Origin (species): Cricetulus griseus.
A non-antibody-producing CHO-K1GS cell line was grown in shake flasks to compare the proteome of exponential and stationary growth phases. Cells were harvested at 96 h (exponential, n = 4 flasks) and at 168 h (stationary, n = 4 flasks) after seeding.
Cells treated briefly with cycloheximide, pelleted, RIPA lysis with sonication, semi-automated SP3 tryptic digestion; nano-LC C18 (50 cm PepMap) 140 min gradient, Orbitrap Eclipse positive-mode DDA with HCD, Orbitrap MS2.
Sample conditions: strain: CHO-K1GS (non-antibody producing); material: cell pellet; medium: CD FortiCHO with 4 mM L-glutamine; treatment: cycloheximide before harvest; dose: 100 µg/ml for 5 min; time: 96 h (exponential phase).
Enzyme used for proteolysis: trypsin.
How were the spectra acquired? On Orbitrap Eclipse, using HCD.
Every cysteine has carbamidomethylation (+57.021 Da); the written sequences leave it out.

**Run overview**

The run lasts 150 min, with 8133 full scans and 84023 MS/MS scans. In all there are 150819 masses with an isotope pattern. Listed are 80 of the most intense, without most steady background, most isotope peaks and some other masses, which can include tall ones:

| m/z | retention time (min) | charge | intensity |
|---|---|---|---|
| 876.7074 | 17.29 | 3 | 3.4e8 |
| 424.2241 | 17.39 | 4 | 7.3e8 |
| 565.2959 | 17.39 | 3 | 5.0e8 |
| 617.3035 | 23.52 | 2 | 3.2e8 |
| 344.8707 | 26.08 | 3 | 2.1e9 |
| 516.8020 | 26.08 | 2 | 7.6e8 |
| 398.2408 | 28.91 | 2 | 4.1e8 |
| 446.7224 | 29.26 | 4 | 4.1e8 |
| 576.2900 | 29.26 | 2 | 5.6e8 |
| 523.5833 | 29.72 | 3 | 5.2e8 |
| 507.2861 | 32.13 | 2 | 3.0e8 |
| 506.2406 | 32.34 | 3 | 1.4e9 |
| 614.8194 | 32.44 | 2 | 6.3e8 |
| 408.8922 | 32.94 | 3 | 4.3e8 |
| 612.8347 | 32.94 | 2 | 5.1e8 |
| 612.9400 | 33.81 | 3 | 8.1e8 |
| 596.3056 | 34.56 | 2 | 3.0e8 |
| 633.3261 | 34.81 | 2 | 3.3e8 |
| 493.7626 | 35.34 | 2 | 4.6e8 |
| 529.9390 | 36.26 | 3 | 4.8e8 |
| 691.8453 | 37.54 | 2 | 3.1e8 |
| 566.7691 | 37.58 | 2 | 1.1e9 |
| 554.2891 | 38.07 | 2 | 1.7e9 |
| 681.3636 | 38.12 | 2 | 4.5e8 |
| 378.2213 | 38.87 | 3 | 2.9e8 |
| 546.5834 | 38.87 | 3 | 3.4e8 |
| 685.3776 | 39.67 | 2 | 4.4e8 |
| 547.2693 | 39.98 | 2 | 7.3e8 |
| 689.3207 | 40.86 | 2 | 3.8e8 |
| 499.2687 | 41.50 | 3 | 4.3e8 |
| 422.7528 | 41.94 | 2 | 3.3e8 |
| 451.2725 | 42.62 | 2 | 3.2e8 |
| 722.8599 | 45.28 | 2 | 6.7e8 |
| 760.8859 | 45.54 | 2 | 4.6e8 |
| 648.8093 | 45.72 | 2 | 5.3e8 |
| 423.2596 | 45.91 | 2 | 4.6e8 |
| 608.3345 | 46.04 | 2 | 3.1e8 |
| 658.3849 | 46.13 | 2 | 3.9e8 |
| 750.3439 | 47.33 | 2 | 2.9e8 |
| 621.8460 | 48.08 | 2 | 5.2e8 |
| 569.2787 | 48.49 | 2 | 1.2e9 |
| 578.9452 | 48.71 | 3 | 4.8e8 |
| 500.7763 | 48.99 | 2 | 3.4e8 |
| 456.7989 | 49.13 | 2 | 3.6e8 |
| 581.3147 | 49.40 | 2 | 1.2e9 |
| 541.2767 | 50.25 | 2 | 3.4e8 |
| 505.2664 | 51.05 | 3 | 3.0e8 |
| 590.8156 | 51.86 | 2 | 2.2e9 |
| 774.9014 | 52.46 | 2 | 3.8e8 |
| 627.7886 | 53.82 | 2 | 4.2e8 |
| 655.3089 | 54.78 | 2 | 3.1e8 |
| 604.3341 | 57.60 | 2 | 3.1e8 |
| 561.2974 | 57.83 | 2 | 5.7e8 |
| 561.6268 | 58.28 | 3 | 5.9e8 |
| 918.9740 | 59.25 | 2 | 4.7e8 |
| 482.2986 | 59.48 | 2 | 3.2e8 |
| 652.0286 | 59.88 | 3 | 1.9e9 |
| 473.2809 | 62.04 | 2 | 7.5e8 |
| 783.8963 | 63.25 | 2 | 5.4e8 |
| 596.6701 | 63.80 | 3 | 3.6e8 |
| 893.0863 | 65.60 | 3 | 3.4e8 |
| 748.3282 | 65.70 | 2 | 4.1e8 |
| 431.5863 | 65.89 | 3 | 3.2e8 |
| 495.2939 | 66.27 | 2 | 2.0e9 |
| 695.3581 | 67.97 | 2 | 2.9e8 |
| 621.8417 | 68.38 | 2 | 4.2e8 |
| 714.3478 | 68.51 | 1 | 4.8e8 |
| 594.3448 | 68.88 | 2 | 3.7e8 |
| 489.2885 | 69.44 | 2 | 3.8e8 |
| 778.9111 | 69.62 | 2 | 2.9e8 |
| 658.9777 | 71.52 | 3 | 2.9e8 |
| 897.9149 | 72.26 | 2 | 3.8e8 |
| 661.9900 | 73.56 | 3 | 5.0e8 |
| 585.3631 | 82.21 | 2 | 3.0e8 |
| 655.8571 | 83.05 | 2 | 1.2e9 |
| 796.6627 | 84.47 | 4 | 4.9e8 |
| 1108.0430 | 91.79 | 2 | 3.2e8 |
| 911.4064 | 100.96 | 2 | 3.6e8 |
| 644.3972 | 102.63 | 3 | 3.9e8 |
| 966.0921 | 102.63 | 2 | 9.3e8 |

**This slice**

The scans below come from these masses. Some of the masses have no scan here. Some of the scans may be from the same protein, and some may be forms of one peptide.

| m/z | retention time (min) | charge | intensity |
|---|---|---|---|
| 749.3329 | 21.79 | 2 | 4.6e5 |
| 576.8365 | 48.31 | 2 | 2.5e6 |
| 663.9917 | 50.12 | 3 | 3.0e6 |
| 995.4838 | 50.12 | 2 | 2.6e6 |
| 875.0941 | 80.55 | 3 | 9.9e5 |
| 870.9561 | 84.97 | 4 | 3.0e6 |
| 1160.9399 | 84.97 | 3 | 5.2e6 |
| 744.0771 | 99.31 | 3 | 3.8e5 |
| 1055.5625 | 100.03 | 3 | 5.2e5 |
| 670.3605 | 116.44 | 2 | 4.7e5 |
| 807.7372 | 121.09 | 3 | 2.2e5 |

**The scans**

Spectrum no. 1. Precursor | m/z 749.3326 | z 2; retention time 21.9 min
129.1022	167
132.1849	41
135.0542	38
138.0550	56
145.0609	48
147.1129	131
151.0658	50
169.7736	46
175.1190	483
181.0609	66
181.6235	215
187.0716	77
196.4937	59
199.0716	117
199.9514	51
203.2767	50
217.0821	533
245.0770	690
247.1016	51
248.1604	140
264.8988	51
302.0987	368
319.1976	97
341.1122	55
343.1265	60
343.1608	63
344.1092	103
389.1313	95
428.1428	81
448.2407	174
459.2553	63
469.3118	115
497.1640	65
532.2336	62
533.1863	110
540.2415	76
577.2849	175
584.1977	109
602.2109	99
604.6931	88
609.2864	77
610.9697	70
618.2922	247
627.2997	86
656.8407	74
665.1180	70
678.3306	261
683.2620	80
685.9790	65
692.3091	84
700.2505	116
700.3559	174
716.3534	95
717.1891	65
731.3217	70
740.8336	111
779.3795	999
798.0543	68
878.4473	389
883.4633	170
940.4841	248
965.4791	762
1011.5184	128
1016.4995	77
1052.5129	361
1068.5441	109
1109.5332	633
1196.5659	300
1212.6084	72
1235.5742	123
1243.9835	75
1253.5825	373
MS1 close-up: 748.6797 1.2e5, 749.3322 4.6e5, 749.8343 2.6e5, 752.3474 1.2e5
Top hit: DEGSGSSVTTEEATK [confident]
Source protein: X-ray repair cross-complementing protein 5 (H671_2g6393, A0A061IJV7)
Marked peaks:
mz,ion
129.1022,y1-H2O
145.0609,int(GS)
147.1129,y1
217.0821,a2
245.0770,b2
248.1604,y2
302.0987,b3
319.1976,y3
389.1313,b4
428.1428,b5-H2O
448.2407,y4
533.1863,b6
577.2849,y5
602.2109,b7-H2O
618.2922,y13-H2O++
627.2997,y13++
678.3306,y6
779.3795,y7
878.4473,y8
965.4791,y9
1052.5129,y10
1109.5332,y11
1196.5659,y12
1235.5742,y13-H2O
1253.5825,y13
Likely also present: GEVGSGAGPGAQAGPSAK (2+), giving b2 187.0716, b4 343.1608, y5 459.2553, y10 883.4633, y11 940.4841, y12 1011.5184, y13 1068.5441

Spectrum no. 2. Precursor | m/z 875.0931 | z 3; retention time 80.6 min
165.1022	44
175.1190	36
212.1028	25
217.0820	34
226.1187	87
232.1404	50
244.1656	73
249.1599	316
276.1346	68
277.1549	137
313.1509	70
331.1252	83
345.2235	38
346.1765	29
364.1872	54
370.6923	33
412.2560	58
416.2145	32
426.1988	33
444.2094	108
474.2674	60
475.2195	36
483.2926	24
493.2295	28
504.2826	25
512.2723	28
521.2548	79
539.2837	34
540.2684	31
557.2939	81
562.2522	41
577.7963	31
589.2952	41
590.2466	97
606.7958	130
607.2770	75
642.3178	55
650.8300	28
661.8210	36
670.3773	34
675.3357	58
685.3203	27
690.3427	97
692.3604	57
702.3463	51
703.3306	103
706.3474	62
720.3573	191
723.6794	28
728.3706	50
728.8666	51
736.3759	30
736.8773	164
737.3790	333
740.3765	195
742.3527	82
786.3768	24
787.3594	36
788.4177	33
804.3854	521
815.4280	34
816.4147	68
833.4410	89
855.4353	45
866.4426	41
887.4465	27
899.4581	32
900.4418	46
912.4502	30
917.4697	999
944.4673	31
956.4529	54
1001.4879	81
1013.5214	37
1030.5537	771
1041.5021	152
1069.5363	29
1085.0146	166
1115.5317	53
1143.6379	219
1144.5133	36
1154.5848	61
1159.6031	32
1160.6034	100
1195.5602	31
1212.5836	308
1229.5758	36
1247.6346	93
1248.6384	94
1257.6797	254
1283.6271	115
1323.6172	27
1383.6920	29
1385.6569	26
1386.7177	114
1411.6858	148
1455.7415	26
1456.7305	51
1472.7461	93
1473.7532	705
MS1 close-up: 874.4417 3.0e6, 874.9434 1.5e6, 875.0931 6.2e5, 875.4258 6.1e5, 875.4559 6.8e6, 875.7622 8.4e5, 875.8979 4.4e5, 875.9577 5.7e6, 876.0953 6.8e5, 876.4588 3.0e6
Top hit: PREPFDLGELEQPNGGFPCAPAPK [confident]
Source protein: Endophilin-A2 (Sh3gl1, A0A061I2T1)
Marked peaks:
mz,ion
244.1656,y2
370.6923,y7++
412.2560,y4
483.2926,y5
521.2548,b9++
577.7963,b10++
606.7958,y12++
642.3178,b11++
706.3474,b12++
740.3765,y7
742.3527,b6
855.4353,b7
887.4465,y8
912.4502,b8
944.4673,y9
1001.4879,y10
1041.5021,b9
1115.5317,y11
1154.5848,b10
1195.5602,y12-NH3
1212.5836,y12
1283.6271,b11
1323.6172,y13-NH3
1383.6920,a12
1411.6858,b12

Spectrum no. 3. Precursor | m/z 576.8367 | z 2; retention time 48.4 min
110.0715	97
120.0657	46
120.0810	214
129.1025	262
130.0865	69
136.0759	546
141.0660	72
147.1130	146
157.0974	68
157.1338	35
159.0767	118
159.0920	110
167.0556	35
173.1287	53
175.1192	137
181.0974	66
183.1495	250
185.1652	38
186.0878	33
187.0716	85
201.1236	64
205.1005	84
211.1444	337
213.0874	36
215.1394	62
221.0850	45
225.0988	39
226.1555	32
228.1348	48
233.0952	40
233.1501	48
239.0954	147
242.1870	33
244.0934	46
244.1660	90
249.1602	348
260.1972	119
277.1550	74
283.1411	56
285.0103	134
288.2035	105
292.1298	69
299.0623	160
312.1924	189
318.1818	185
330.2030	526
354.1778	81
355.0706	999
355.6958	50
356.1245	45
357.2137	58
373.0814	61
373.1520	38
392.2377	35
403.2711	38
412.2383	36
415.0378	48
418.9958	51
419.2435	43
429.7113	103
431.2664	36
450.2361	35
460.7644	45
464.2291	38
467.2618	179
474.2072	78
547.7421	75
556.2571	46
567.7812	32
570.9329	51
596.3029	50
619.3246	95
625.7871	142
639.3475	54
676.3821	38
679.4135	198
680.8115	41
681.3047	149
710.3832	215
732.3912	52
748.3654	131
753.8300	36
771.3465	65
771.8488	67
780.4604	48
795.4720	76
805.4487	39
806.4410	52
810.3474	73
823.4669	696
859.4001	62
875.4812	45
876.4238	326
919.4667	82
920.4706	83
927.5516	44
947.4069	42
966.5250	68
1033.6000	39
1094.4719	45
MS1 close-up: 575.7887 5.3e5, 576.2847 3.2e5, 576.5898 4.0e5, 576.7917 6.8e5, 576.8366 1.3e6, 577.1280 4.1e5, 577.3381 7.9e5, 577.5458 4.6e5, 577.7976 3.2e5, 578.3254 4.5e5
Top hit: KVEPGQAIPLT [confident]
Source protein: Chondroitin sulfate proteoglycan 4 (Cspg4, A0A9J7JMH9)
Marked peaks:
mz,ion
120.0657,y1
211.1444,b2-NH3
215.1394,y2-H2O
233.1501,y2
283.1411,int(PGQ)
312.1924,y3-H2O
330.2030,y3
354.1778,int(PGQA)
355.6958,b7++
357.2137,b3
412.2383,b8++
460.7644,b9++
467.2618,int(PGQAI)
639.3475,b6
710.3832,b7
795.4720,a8
806.4410,b8-NH3
823.4669,b8
1033.6000,b10

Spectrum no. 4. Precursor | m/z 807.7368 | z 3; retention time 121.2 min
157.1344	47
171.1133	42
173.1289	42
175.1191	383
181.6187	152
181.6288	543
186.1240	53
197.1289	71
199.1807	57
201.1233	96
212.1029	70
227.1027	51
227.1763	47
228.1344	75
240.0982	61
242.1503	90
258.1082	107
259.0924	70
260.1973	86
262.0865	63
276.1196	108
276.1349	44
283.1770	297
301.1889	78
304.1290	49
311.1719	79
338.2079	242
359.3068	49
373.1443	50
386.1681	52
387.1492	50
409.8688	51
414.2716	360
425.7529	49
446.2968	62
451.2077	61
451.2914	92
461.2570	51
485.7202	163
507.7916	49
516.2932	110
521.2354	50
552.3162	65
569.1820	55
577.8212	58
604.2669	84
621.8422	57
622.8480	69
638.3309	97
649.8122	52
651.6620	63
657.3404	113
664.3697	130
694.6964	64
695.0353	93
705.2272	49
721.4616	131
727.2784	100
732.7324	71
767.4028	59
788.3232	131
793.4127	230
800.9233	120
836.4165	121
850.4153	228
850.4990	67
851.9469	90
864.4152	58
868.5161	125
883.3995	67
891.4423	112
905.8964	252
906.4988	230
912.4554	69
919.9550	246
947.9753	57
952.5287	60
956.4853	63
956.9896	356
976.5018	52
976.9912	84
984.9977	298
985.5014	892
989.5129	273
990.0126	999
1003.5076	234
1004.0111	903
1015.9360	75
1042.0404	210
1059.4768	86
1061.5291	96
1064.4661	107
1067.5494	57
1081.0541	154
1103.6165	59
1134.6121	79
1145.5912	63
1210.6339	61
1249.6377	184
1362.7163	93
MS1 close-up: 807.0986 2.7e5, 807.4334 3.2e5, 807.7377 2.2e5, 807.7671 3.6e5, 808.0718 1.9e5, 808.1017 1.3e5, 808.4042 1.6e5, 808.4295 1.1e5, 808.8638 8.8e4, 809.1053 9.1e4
Top hit: CTPTEAQLSAIDDLIESMSLVK [fairly confident]
Source protein: X-ray repair cross-complementing protein 5 (H671_2g6393, A0A061IJV7)
Marked peaks:
mz,ion
262.0865,b2
446.2968,y4
664.3697,y6
788.3232,b7
793.4127,y7
883.3995,b8-H2O
906.4988,y8
1059.4768,b10
1134.6121,y10
1249.6377,y11
1362.7163,y12

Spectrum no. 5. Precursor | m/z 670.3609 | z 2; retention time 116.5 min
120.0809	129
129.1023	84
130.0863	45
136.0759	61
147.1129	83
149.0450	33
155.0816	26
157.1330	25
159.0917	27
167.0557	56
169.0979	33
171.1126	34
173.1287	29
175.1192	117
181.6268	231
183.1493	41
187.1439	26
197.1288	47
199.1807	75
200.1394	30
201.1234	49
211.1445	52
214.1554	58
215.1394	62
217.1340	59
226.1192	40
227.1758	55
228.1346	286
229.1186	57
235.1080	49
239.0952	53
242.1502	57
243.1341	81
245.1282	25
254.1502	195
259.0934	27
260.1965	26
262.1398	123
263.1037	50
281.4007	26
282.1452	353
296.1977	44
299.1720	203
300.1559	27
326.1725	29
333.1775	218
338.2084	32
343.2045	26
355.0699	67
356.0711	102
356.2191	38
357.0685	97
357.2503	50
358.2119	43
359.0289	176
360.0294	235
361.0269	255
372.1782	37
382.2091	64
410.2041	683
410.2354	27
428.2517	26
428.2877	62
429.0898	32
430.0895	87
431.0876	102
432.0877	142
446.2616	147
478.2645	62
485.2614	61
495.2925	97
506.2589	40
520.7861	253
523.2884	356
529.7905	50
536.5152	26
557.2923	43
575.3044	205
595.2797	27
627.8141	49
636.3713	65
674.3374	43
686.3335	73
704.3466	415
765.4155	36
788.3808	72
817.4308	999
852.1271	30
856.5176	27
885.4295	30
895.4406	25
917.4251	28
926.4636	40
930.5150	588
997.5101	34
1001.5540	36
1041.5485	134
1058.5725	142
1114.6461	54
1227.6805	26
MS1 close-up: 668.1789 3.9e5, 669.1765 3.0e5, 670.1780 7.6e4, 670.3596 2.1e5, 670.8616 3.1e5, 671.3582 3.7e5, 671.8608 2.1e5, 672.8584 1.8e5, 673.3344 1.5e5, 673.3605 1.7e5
Top hit: [-17.0265]-QAVQILEELADK [confident]
Source protein: Endophilin-A2 (Sh3gl1, A0A061I2T1)
Marked peaks:
mz,ion
129.1023,y1-H2O
130.0863,y1-NH3
147.1129,y1
155.0816,a2
171.1126,int(AV)
199.1807,int(IL-CO)
200.1394,int(VQ-CO)
214.1554,int(QI-CO)
215.1394,int(LE-CO)
227.1758,int(IL)
228.1346,int(VQ)
242.1502,int(QI)
243.1341,int(LE)
254.1502,a3
259.0934,int(EE)
262.1398,y2
282.1452,b3
299.1720,int(AVQ)
300.1559,int(LAD)
333.1775,y3
338.2084,int(ILE-H2O)
356.2191,int(ILE)
372.1782,int(LEE)
382.2091,a4
410.2041,b4
428.2517,y4-H2O
446.2616,y4
485.2614,int(ILEE)
495.2925,a5
506.2589,b5-NH3
520.7861,y9-H2O++
523.2884,b5
529.7905,y9++
557.2923,y5-H2O
575.3044,y5
636.3713,b6
686.3335,y6-H2O
704.3466,y6
765.4155,b7
817.4308,y7
930.5150,y8
1041.5485,y9-NH3
1058.5725,y9

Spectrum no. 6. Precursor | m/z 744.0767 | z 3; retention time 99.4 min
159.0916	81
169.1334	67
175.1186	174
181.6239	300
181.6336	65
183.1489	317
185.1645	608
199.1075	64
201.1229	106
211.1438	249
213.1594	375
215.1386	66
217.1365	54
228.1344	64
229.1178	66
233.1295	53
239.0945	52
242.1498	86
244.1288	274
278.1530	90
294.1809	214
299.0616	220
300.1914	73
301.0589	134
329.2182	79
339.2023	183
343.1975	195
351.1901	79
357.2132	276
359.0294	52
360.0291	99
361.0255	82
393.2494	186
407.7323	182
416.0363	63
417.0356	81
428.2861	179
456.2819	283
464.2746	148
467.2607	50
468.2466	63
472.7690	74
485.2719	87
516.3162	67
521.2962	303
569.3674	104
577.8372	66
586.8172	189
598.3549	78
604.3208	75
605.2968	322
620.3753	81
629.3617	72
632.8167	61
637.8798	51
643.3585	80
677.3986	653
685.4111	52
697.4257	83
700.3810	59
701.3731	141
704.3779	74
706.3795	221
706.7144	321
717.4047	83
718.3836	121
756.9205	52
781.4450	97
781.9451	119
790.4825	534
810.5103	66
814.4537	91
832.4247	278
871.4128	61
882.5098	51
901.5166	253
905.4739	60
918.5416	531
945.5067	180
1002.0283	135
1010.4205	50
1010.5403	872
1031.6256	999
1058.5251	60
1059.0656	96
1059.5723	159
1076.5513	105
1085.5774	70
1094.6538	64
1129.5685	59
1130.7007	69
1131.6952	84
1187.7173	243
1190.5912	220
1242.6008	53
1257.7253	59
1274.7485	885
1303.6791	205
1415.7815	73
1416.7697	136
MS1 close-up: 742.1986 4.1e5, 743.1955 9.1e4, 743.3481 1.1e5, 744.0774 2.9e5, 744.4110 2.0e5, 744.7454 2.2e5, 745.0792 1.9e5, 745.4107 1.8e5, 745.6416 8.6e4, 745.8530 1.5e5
Top hit: LPPIQQHILNMLNLPTEMK [confident]
Source protein: X-ray repair cross-complementing protein 5 (H671_2g6393, A0A061IJV7)
Marked peaks:
mz,ion
183.1489,a2
211.1438,b2
278.1530,y2
339.2023,int(PIQ)
407.7323,b7++
464.2746,b8++
467.2607,int(PIQQ)
577.8372,b10++
604.3208,int(PIQQH)
605.2968,y5
643.3585,b11++
677.3986,b6
701.3731,int(PPIQQH)
706.3795,y18+++
706.7144,y18+++ iso1
717.4047,int(PIQQHI)
718.3836,y6
756.9205,b13++
814.4537,b7
832.4247,y7
905.4739,y15++
945.5067,y8
1002.0283,y17-NH3++
1010.5403,y17++
1059.0656,y18++
1059.5723,y18++ iso1
1076.5513,y9
1190.5912,y10
1303.6791,y11
1416.7697,y12
Likely also present: VISGVLQLGNIVFK (2+), giving b2 213.1594, y2 294.1809, b3 300.1914, b4 357.2132, y3 393.2494, b5 456.2819, b6 569.3674, y5 620.3753, b7 697.4257, y7 790.4825, b8 810.5103, y8 918.5416, y9 1031.6256, b11 1094.6538, y10 1130.7007, y11 1187.7173, y12 1274.7485

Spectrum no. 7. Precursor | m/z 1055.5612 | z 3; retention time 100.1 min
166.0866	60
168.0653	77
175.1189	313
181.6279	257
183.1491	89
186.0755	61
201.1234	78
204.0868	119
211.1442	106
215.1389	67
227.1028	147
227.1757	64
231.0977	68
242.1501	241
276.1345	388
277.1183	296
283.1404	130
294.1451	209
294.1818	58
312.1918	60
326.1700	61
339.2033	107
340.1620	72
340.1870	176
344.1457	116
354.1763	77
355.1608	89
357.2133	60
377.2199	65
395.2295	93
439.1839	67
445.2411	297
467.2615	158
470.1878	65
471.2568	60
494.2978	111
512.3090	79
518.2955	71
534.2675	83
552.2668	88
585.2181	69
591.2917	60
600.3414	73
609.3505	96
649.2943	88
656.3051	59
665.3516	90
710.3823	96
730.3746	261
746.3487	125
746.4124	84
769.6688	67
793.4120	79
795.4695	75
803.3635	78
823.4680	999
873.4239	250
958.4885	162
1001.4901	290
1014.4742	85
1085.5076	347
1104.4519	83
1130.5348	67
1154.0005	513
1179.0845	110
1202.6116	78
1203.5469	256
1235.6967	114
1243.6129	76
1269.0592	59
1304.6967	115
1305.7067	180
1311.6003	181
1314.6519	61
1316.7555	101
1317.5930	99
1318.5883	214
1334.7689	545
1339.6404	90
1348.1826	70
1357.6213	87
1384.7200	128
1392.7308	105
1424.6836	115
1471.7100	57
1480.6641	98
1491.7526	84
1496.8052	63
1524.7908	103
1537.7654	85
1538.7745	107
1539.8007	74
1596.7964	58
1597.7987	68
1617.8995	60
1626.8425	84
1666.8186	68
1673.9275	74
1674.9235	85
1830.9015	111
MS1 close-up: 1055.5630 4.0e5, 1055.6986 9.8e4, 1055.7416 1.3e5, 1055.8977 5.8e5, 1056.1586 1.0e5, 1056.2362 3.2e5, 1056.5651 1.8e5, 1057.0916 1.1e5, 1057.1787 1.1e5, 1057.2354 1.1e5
Against scan 3, this peptide measures about 2012.00 Da heavier. Shared peaks include scan 3's b3, b7 and b8.
Top hit: KVEPGQAIPLTTVPGQGPPPGGQPDPELLQF [fairly confident]
Source protein: Chondroitin sulfate proteoglycan 4 (Cspg4, A0A9J7JMH9)
Marked peaks:
mz,ion
166.0866,y1
211.1442,b2-NH3
276.1345,y2-H2O
277.1183,y2-NH3
283.1404,int(PGQ)
294.1451,y2
294.1818,int(PLT-H2O)
312.1918,int(PLT)
326.1700,int(VEP)
339.2033,b3-H2O
340.1620,int(PGQG)
340.1870,b3-NH3
354.1763,int(PGQA)
357.2133,b3
439.1839,int(PDPE)
467.2615,int(PGQAI)
512.3090,int(PLTTV)
534.2675,int(PGQGPP)
552.2668,int(PDPEL)
609.3505,b12-H2O++
665.3516,int(PDPELL)
710.3823,b7
746.4124,y6
795.4695,a8
823.4680,b8
958.4885,y8
1235.6967,b12
1316.7555,b13-H2O
1334.7689,b13
1491.7526,y14
1673.9275,b17
1674.9235,b17 iso1
1830.9015,y18

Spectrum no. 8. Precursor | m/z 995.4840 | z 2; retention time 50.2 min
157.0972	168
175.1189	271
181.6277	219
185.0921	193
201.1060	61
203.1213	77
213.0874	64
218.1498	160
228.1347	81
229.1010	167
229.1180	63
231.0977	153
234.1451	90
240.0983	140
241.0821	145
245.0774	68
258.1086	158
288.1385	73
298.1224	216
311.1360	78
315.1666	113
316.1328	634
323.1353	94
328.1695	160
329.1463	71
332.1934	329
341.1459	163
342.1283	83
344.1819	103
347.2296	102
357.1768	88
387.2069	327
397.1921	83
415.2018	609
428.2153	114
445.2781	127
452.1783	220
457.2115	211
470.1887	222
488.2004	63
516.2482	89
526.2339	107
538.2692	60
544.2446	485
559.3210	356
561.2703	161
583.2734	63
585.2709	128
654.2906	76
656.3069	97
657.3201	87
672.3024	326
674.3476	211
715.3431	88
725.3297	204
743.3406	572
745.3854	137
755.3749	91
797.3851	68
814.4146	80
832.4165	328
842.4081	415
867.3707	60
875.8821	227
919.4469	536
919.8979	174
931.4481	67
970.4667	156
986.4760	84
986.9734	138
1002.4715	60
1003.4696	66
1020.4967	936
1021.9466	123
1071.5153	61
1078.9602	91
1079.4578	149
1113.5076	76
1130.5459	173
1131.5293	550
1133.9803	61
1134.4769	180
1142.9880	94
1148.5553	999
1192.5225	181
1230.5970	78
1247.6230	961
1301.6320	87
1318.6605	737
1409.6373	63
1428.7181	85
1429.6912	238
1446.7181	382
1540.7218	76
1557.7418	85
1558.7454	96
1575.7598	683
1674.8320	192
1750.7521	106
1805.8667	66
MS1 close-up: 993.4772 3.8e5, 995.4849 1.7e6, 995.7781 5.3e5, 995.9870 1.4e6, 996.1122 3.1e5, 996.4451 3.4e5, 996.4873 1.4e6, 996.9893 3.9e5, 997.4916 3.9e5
Top hit: SPMVEQAVQTSSADNLNAK [confident]
Source protein: Protein LSM14 homolog B isoform X2 (Lsm14b, A0A9J7G450)
Marked peaks:
mz,ion
157.0972,a2
185.0921,b2
201.1060,int(PM-CO)
218.1498,y2
228.1347,int(VQ)
229.1010,int(PM)
229.1180,int(VE)
240.0983,int(EQ-H2O)
258.1086,int(EQ)
288.1385,a3
298.1224,b3-H2O
311.1360,int(EQA-H2O)
315.1666,y3-NH3
316.1328,b3
328.1695,int(PMV)
329.1463,int(EQA)
332.1934,y3
357.1768,int(VEQ)
387.2069,a4
397.1921,b4-H2O
415.2018,b4
428.2153,int(VEQA)
445.2781,y4
457.2115,int(PMVE)
516.2482,a5
526.2339,b5-H2O
544.2446,b5
559.3210,y5
585.2709,int(PMVEQ)
654.2906,b6-H2O
656.3069,int(PMVEQA)
657.3201,y6-NH3
672.3024,b6
674.3476,y6
715.3431,y14-NH3++
725.3297,b7-H2O
743.3406,b7
745.3854,y7
814.4146,a8
832.4165,y8
842.4081,b8
919.4469,y9
970.4667,b9
986.4760,parent-H2O++
986.9734,parent-NH3++
1003.4696,y10-NH3
1020.4967,y10
1071.5153,b10
1130.5459,y11-H2O
1131.5293,y11-NH3
1148.5553,y11
1230.5970,y12-NH3
1247.6230,y12
1301.6320,y13-NH3
1318.6605,y13
1428.7181,y14-H2O
1429.6912,y14-NH3
1446.7181,y14
1557.7418,y15-H2O
1558.7454,y15-NH3
1575.7598,y15
1674.8320,y16
1805.8667,y17

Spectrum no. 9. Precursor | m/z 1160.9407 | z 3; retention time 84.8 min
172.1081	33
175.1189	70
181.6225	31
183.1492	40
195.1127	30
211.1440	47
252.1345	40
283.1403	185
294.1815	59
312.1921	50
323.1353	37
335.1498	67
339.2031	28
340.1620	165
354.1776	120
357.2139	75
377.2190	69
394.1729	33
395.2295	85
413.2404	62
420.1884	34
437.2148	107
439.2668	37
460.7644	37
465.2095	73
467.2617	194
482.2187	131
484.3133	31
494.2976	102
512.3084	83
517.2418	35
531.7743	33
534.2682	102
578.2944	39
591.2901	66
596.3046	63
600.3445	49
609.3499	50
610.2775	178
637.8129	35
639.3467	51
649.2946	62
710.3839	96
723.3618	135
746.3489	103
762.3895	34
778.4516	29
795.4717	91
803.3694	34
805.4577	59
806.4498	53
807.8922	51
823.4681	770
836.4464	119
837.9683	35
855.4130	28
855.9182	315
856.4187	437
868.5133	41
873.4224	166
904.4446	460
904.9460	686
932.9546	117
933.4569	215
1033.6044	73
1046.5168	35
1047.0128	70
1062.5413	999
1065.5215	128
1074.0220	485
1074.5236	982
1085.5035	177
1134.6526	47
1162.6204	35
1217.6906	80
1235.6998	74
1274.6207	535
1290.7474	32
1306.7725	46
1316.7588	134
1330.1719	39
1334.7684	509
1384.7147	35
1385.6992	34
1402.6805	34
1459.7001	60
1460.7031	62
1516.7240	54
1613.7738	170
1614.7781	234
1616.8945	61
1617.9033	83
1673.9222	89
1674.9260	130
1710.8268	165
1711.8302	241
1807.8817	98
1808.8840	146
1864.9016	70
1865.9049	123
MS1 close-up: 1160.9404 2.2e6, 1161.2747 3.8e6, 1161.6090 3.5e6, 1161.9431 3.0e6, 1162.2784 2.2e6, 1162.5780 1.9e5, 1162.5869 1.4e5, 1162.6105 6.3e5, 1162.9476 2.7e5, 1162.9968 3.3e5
Against scan 7, the neutral mass is about 316.14 Da heavier. Recurring here: that scan's b3, b7, b8, b12, b13 and b17. Shifted by that mass: that scan's y1 to 482.2187 (y3 here), y2 to 610.2775 (y4 here), y6 to 1062.5413 (y8 here), y8 to 1274.6207 (y10 here), y14 to 1807.8817 (y16 here).
Top hit: KVEPGQAIPLTTVPGQGPPPGGQPDPELLQFCR [confident]
Source protein: Chondroitin sulfate proteoglycan 4 (Cspg4, A0A9J7JMH9)
Marked peaks:
mz,ion
175.1189,y1
195.1127,int(PP)
211.1440,b2-NH3
252.1345,int(GPP)
283.1403,int(PGQ)
294.1815,int(PLT-H2O)
312.1921,int(PLT)
335.1498,y2
339.2031,b3-H2O
340.1620,int(PGQG)
354.1776,int(PGQA)
357.2139,b3
413.2404,int(PLTT)
437.2148,int(PGQGP)
460.7644,b9++
467.2617,int(PGQAI)
482.2187,y3
512.3084,int(PLTTV)
531.7743,y8++
534.2682,int(PGQGPP)
609.3499,b12-H2O++
610.2775,y4
637.8129,y10++
639.3467,b6
710.3839,b7
723.3618,y5
795.4717,a8
805.4577,b8-H2O
823.4681,b8
836.4464,y6
855.9182,y15++
856.4187,y15++ iso1
904.4446,y16++
904.9460,y16++ iso1
932.9546,y17++
933.4569,y17++ iso1
1033.6044,b10
1062.5413,y8
1074.0220,y20++
1074.5236,y20++ iso1
1134.6526,b11
1217.6906,b12-H2O
1235.6998,b12
1274.6207,y10
1306.7725,a13
1316.7588,b13-H2O
1334.7684,b13
1402.6805,y11
1459.7001,y12
1460.7031,y12 iso1
1516.7240,y13
1613.7738,y14
1614.7781,y14 iso1
1616.8945,b16
1617.9033,b16 iso1
1673.9222,b17
1674.9260,b17 iso1
1710.8268,y15
1711.8302,y15 iso1
1807.8817,y16
1808.8840,y16 iso1
1864.9016,y17
1865.9049,y17 iso1

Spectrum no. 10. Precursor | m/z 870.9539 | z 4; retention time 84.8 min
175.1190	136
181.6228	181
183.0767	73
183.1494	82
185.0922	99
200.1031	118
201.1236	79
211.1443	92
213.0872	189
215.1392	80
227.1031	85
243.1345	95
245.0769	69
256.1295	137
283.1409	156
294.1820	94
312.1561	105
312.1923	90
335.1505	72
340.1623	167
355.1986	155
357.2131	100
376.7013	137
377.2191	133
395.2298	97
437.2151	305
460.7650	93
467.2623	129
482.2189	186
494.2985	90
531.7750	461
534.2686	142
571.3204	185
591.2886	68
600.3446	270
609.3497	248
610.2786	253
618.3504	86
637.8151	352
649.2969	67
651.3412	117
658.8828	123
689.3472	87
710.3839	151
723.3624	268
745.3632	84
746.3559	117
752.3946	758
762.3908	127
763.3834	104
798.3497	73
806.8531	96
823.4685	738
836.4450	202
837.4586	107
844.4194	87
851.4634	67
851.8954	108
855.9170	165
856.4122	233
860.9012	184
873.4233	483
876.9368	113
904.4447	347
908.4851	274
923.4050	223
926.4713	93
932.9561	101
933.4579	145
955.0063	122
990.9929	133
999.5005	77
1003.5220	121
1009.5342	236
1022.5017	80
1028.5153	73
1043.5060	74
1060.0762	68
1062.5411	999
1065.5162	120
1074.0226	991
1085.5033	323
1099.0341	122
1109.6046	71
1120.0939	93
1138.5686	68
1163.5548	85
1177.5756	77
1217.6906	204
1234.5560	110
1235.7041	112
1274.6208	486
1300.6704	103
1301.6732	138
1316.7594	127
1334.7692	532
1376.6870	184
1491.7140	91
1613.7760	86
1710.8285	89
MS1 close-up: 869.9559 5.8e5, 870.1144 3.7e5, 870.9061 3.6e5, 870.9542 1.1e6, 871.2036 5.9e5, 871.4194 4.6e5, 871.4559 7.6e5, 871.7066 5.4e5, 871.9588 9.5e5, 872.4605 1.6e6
The same neutral mass as scan 9, at another charge and at about the same time. Recurring here: that scan's y10, y10++, y14, y15, y15++, y16++, y17++ and y20++.
Top hit: KVEPGQAIPLTTVPGQGPPPGGQPDPELLQFCR [confident]
Source protein: Chondroitin sulfate proteoglycan 4 (Cspg4, A0A9J7JMH9)
Marked peaks:
mz,ion
175.1190,y1
185.0922,int(PD-CO)
200.1031,int(QA)
201.1236,int(TV)
211.1443,b2-NH3
213.0872,int(PD)
215.1392,int(LT)
227.1031,int(EP)
243.1345,int(EL)
283.1409,int(PGQ)
294.1820,int(PLT-H2O)
312.1923,int(PLT)
335.1505,y2
340.1623,int(PGQG)
355.1986,int(TVPG)
357.2131,b3
437.2151,int(PGQGP)
460.7650,b9++
467.2623,int(PGQAI)
482.2189,y3
531.7750,y8++
534.2686,int(PGQGPP)
609.3497,b12-H2O++
610.2786,y4
618.3504,b12++
637.8151,y10++
658.8828,b13-H2O++
710.3839,b7
723.3624,y5
823.4685,b8
836.4450,y6
837.4586,b17++
855.9170,y15++
856.4122,y15++ iso1
904.4447,y16++
932.9561,y17++
933.4579,y17++ iso1
1062.5411,y8
1065.5162,y20-NH3++
1074.0226,y20++
1177.5756,y9
1217.6906,b12-H2O
1235.7041,b12
1274.6208,y10
1316.7594,b13-H2O
1334.7692,b13
1613.7760,y14
1710.8285,y15

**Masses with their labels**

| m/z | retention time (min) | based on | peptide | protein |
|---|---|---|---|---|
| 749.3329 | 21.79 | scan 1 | DEGSGSSVTTEEATK | X-ray repair cross-complementing protein 5 (A0A061IJV7) |
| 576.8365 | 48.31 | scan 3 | KVEPGQAIPLT | Cspg4 |
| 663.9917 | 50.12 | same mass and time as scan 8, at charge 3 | SPMVEQAVQTSSADNLNAK | Lsm14b |
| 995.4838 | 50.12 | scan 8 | SPMVEQAVQTSSADNLNAK | Lsm14b |
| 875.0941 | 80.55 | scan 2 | PREPFDLGELEQPNGGFPCAPAPK | Sh3gl1 |
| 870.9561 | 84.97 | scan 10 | KVEPGQAIPLTTVPGQGPPPGGQPDPELLQFCR | Cspg4 |
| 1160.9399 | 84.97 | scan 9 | KVEPGQAIPLTTVPGQGPPPGGQPDPELLQFCR | Cspg4 |
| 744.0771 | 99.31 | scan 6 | LPPIQQHILNMLNLPTEMK | X-ray repair cross-complementing protein 5 (A0A061IJV7) |
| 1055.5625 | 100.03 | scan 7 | KVEPGQAIPLTTVPGQGPPPGGQPDPELLQF | Cspg4 |
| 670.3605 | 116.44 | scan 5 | [-17.0265]-QAVQILEELADK | Sh3gl1 |
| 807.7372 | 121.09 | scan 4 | CTPTEAQLSAIDDLIESMSLVK | X-ray repair cross-complementing protein 5 (A0A061IJV7) |

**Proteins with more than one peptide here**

- Scans 1, 4 and 6: 3 peptides of X-ray repair cross-complementing protein 5 (H671_2g6393, A0A061IJV7). These scans cover residues 444-465, 505-523 and 690-704 of its 794 residues.
- Scans 2 and 5: 2 peptides of Endophilin-A2 (Sh3gl1, A0A061I2T1). These scans cover residues 228-239 and 259-282 of its 368 residues.
- Scans 3, 7, 9 and 10: 3 peptides of Chondroitin sulfate proteoglycan 4 (Cspg4, A0A9J7JMH9). These scans cover residues 2278-2310 of its 2323 residues.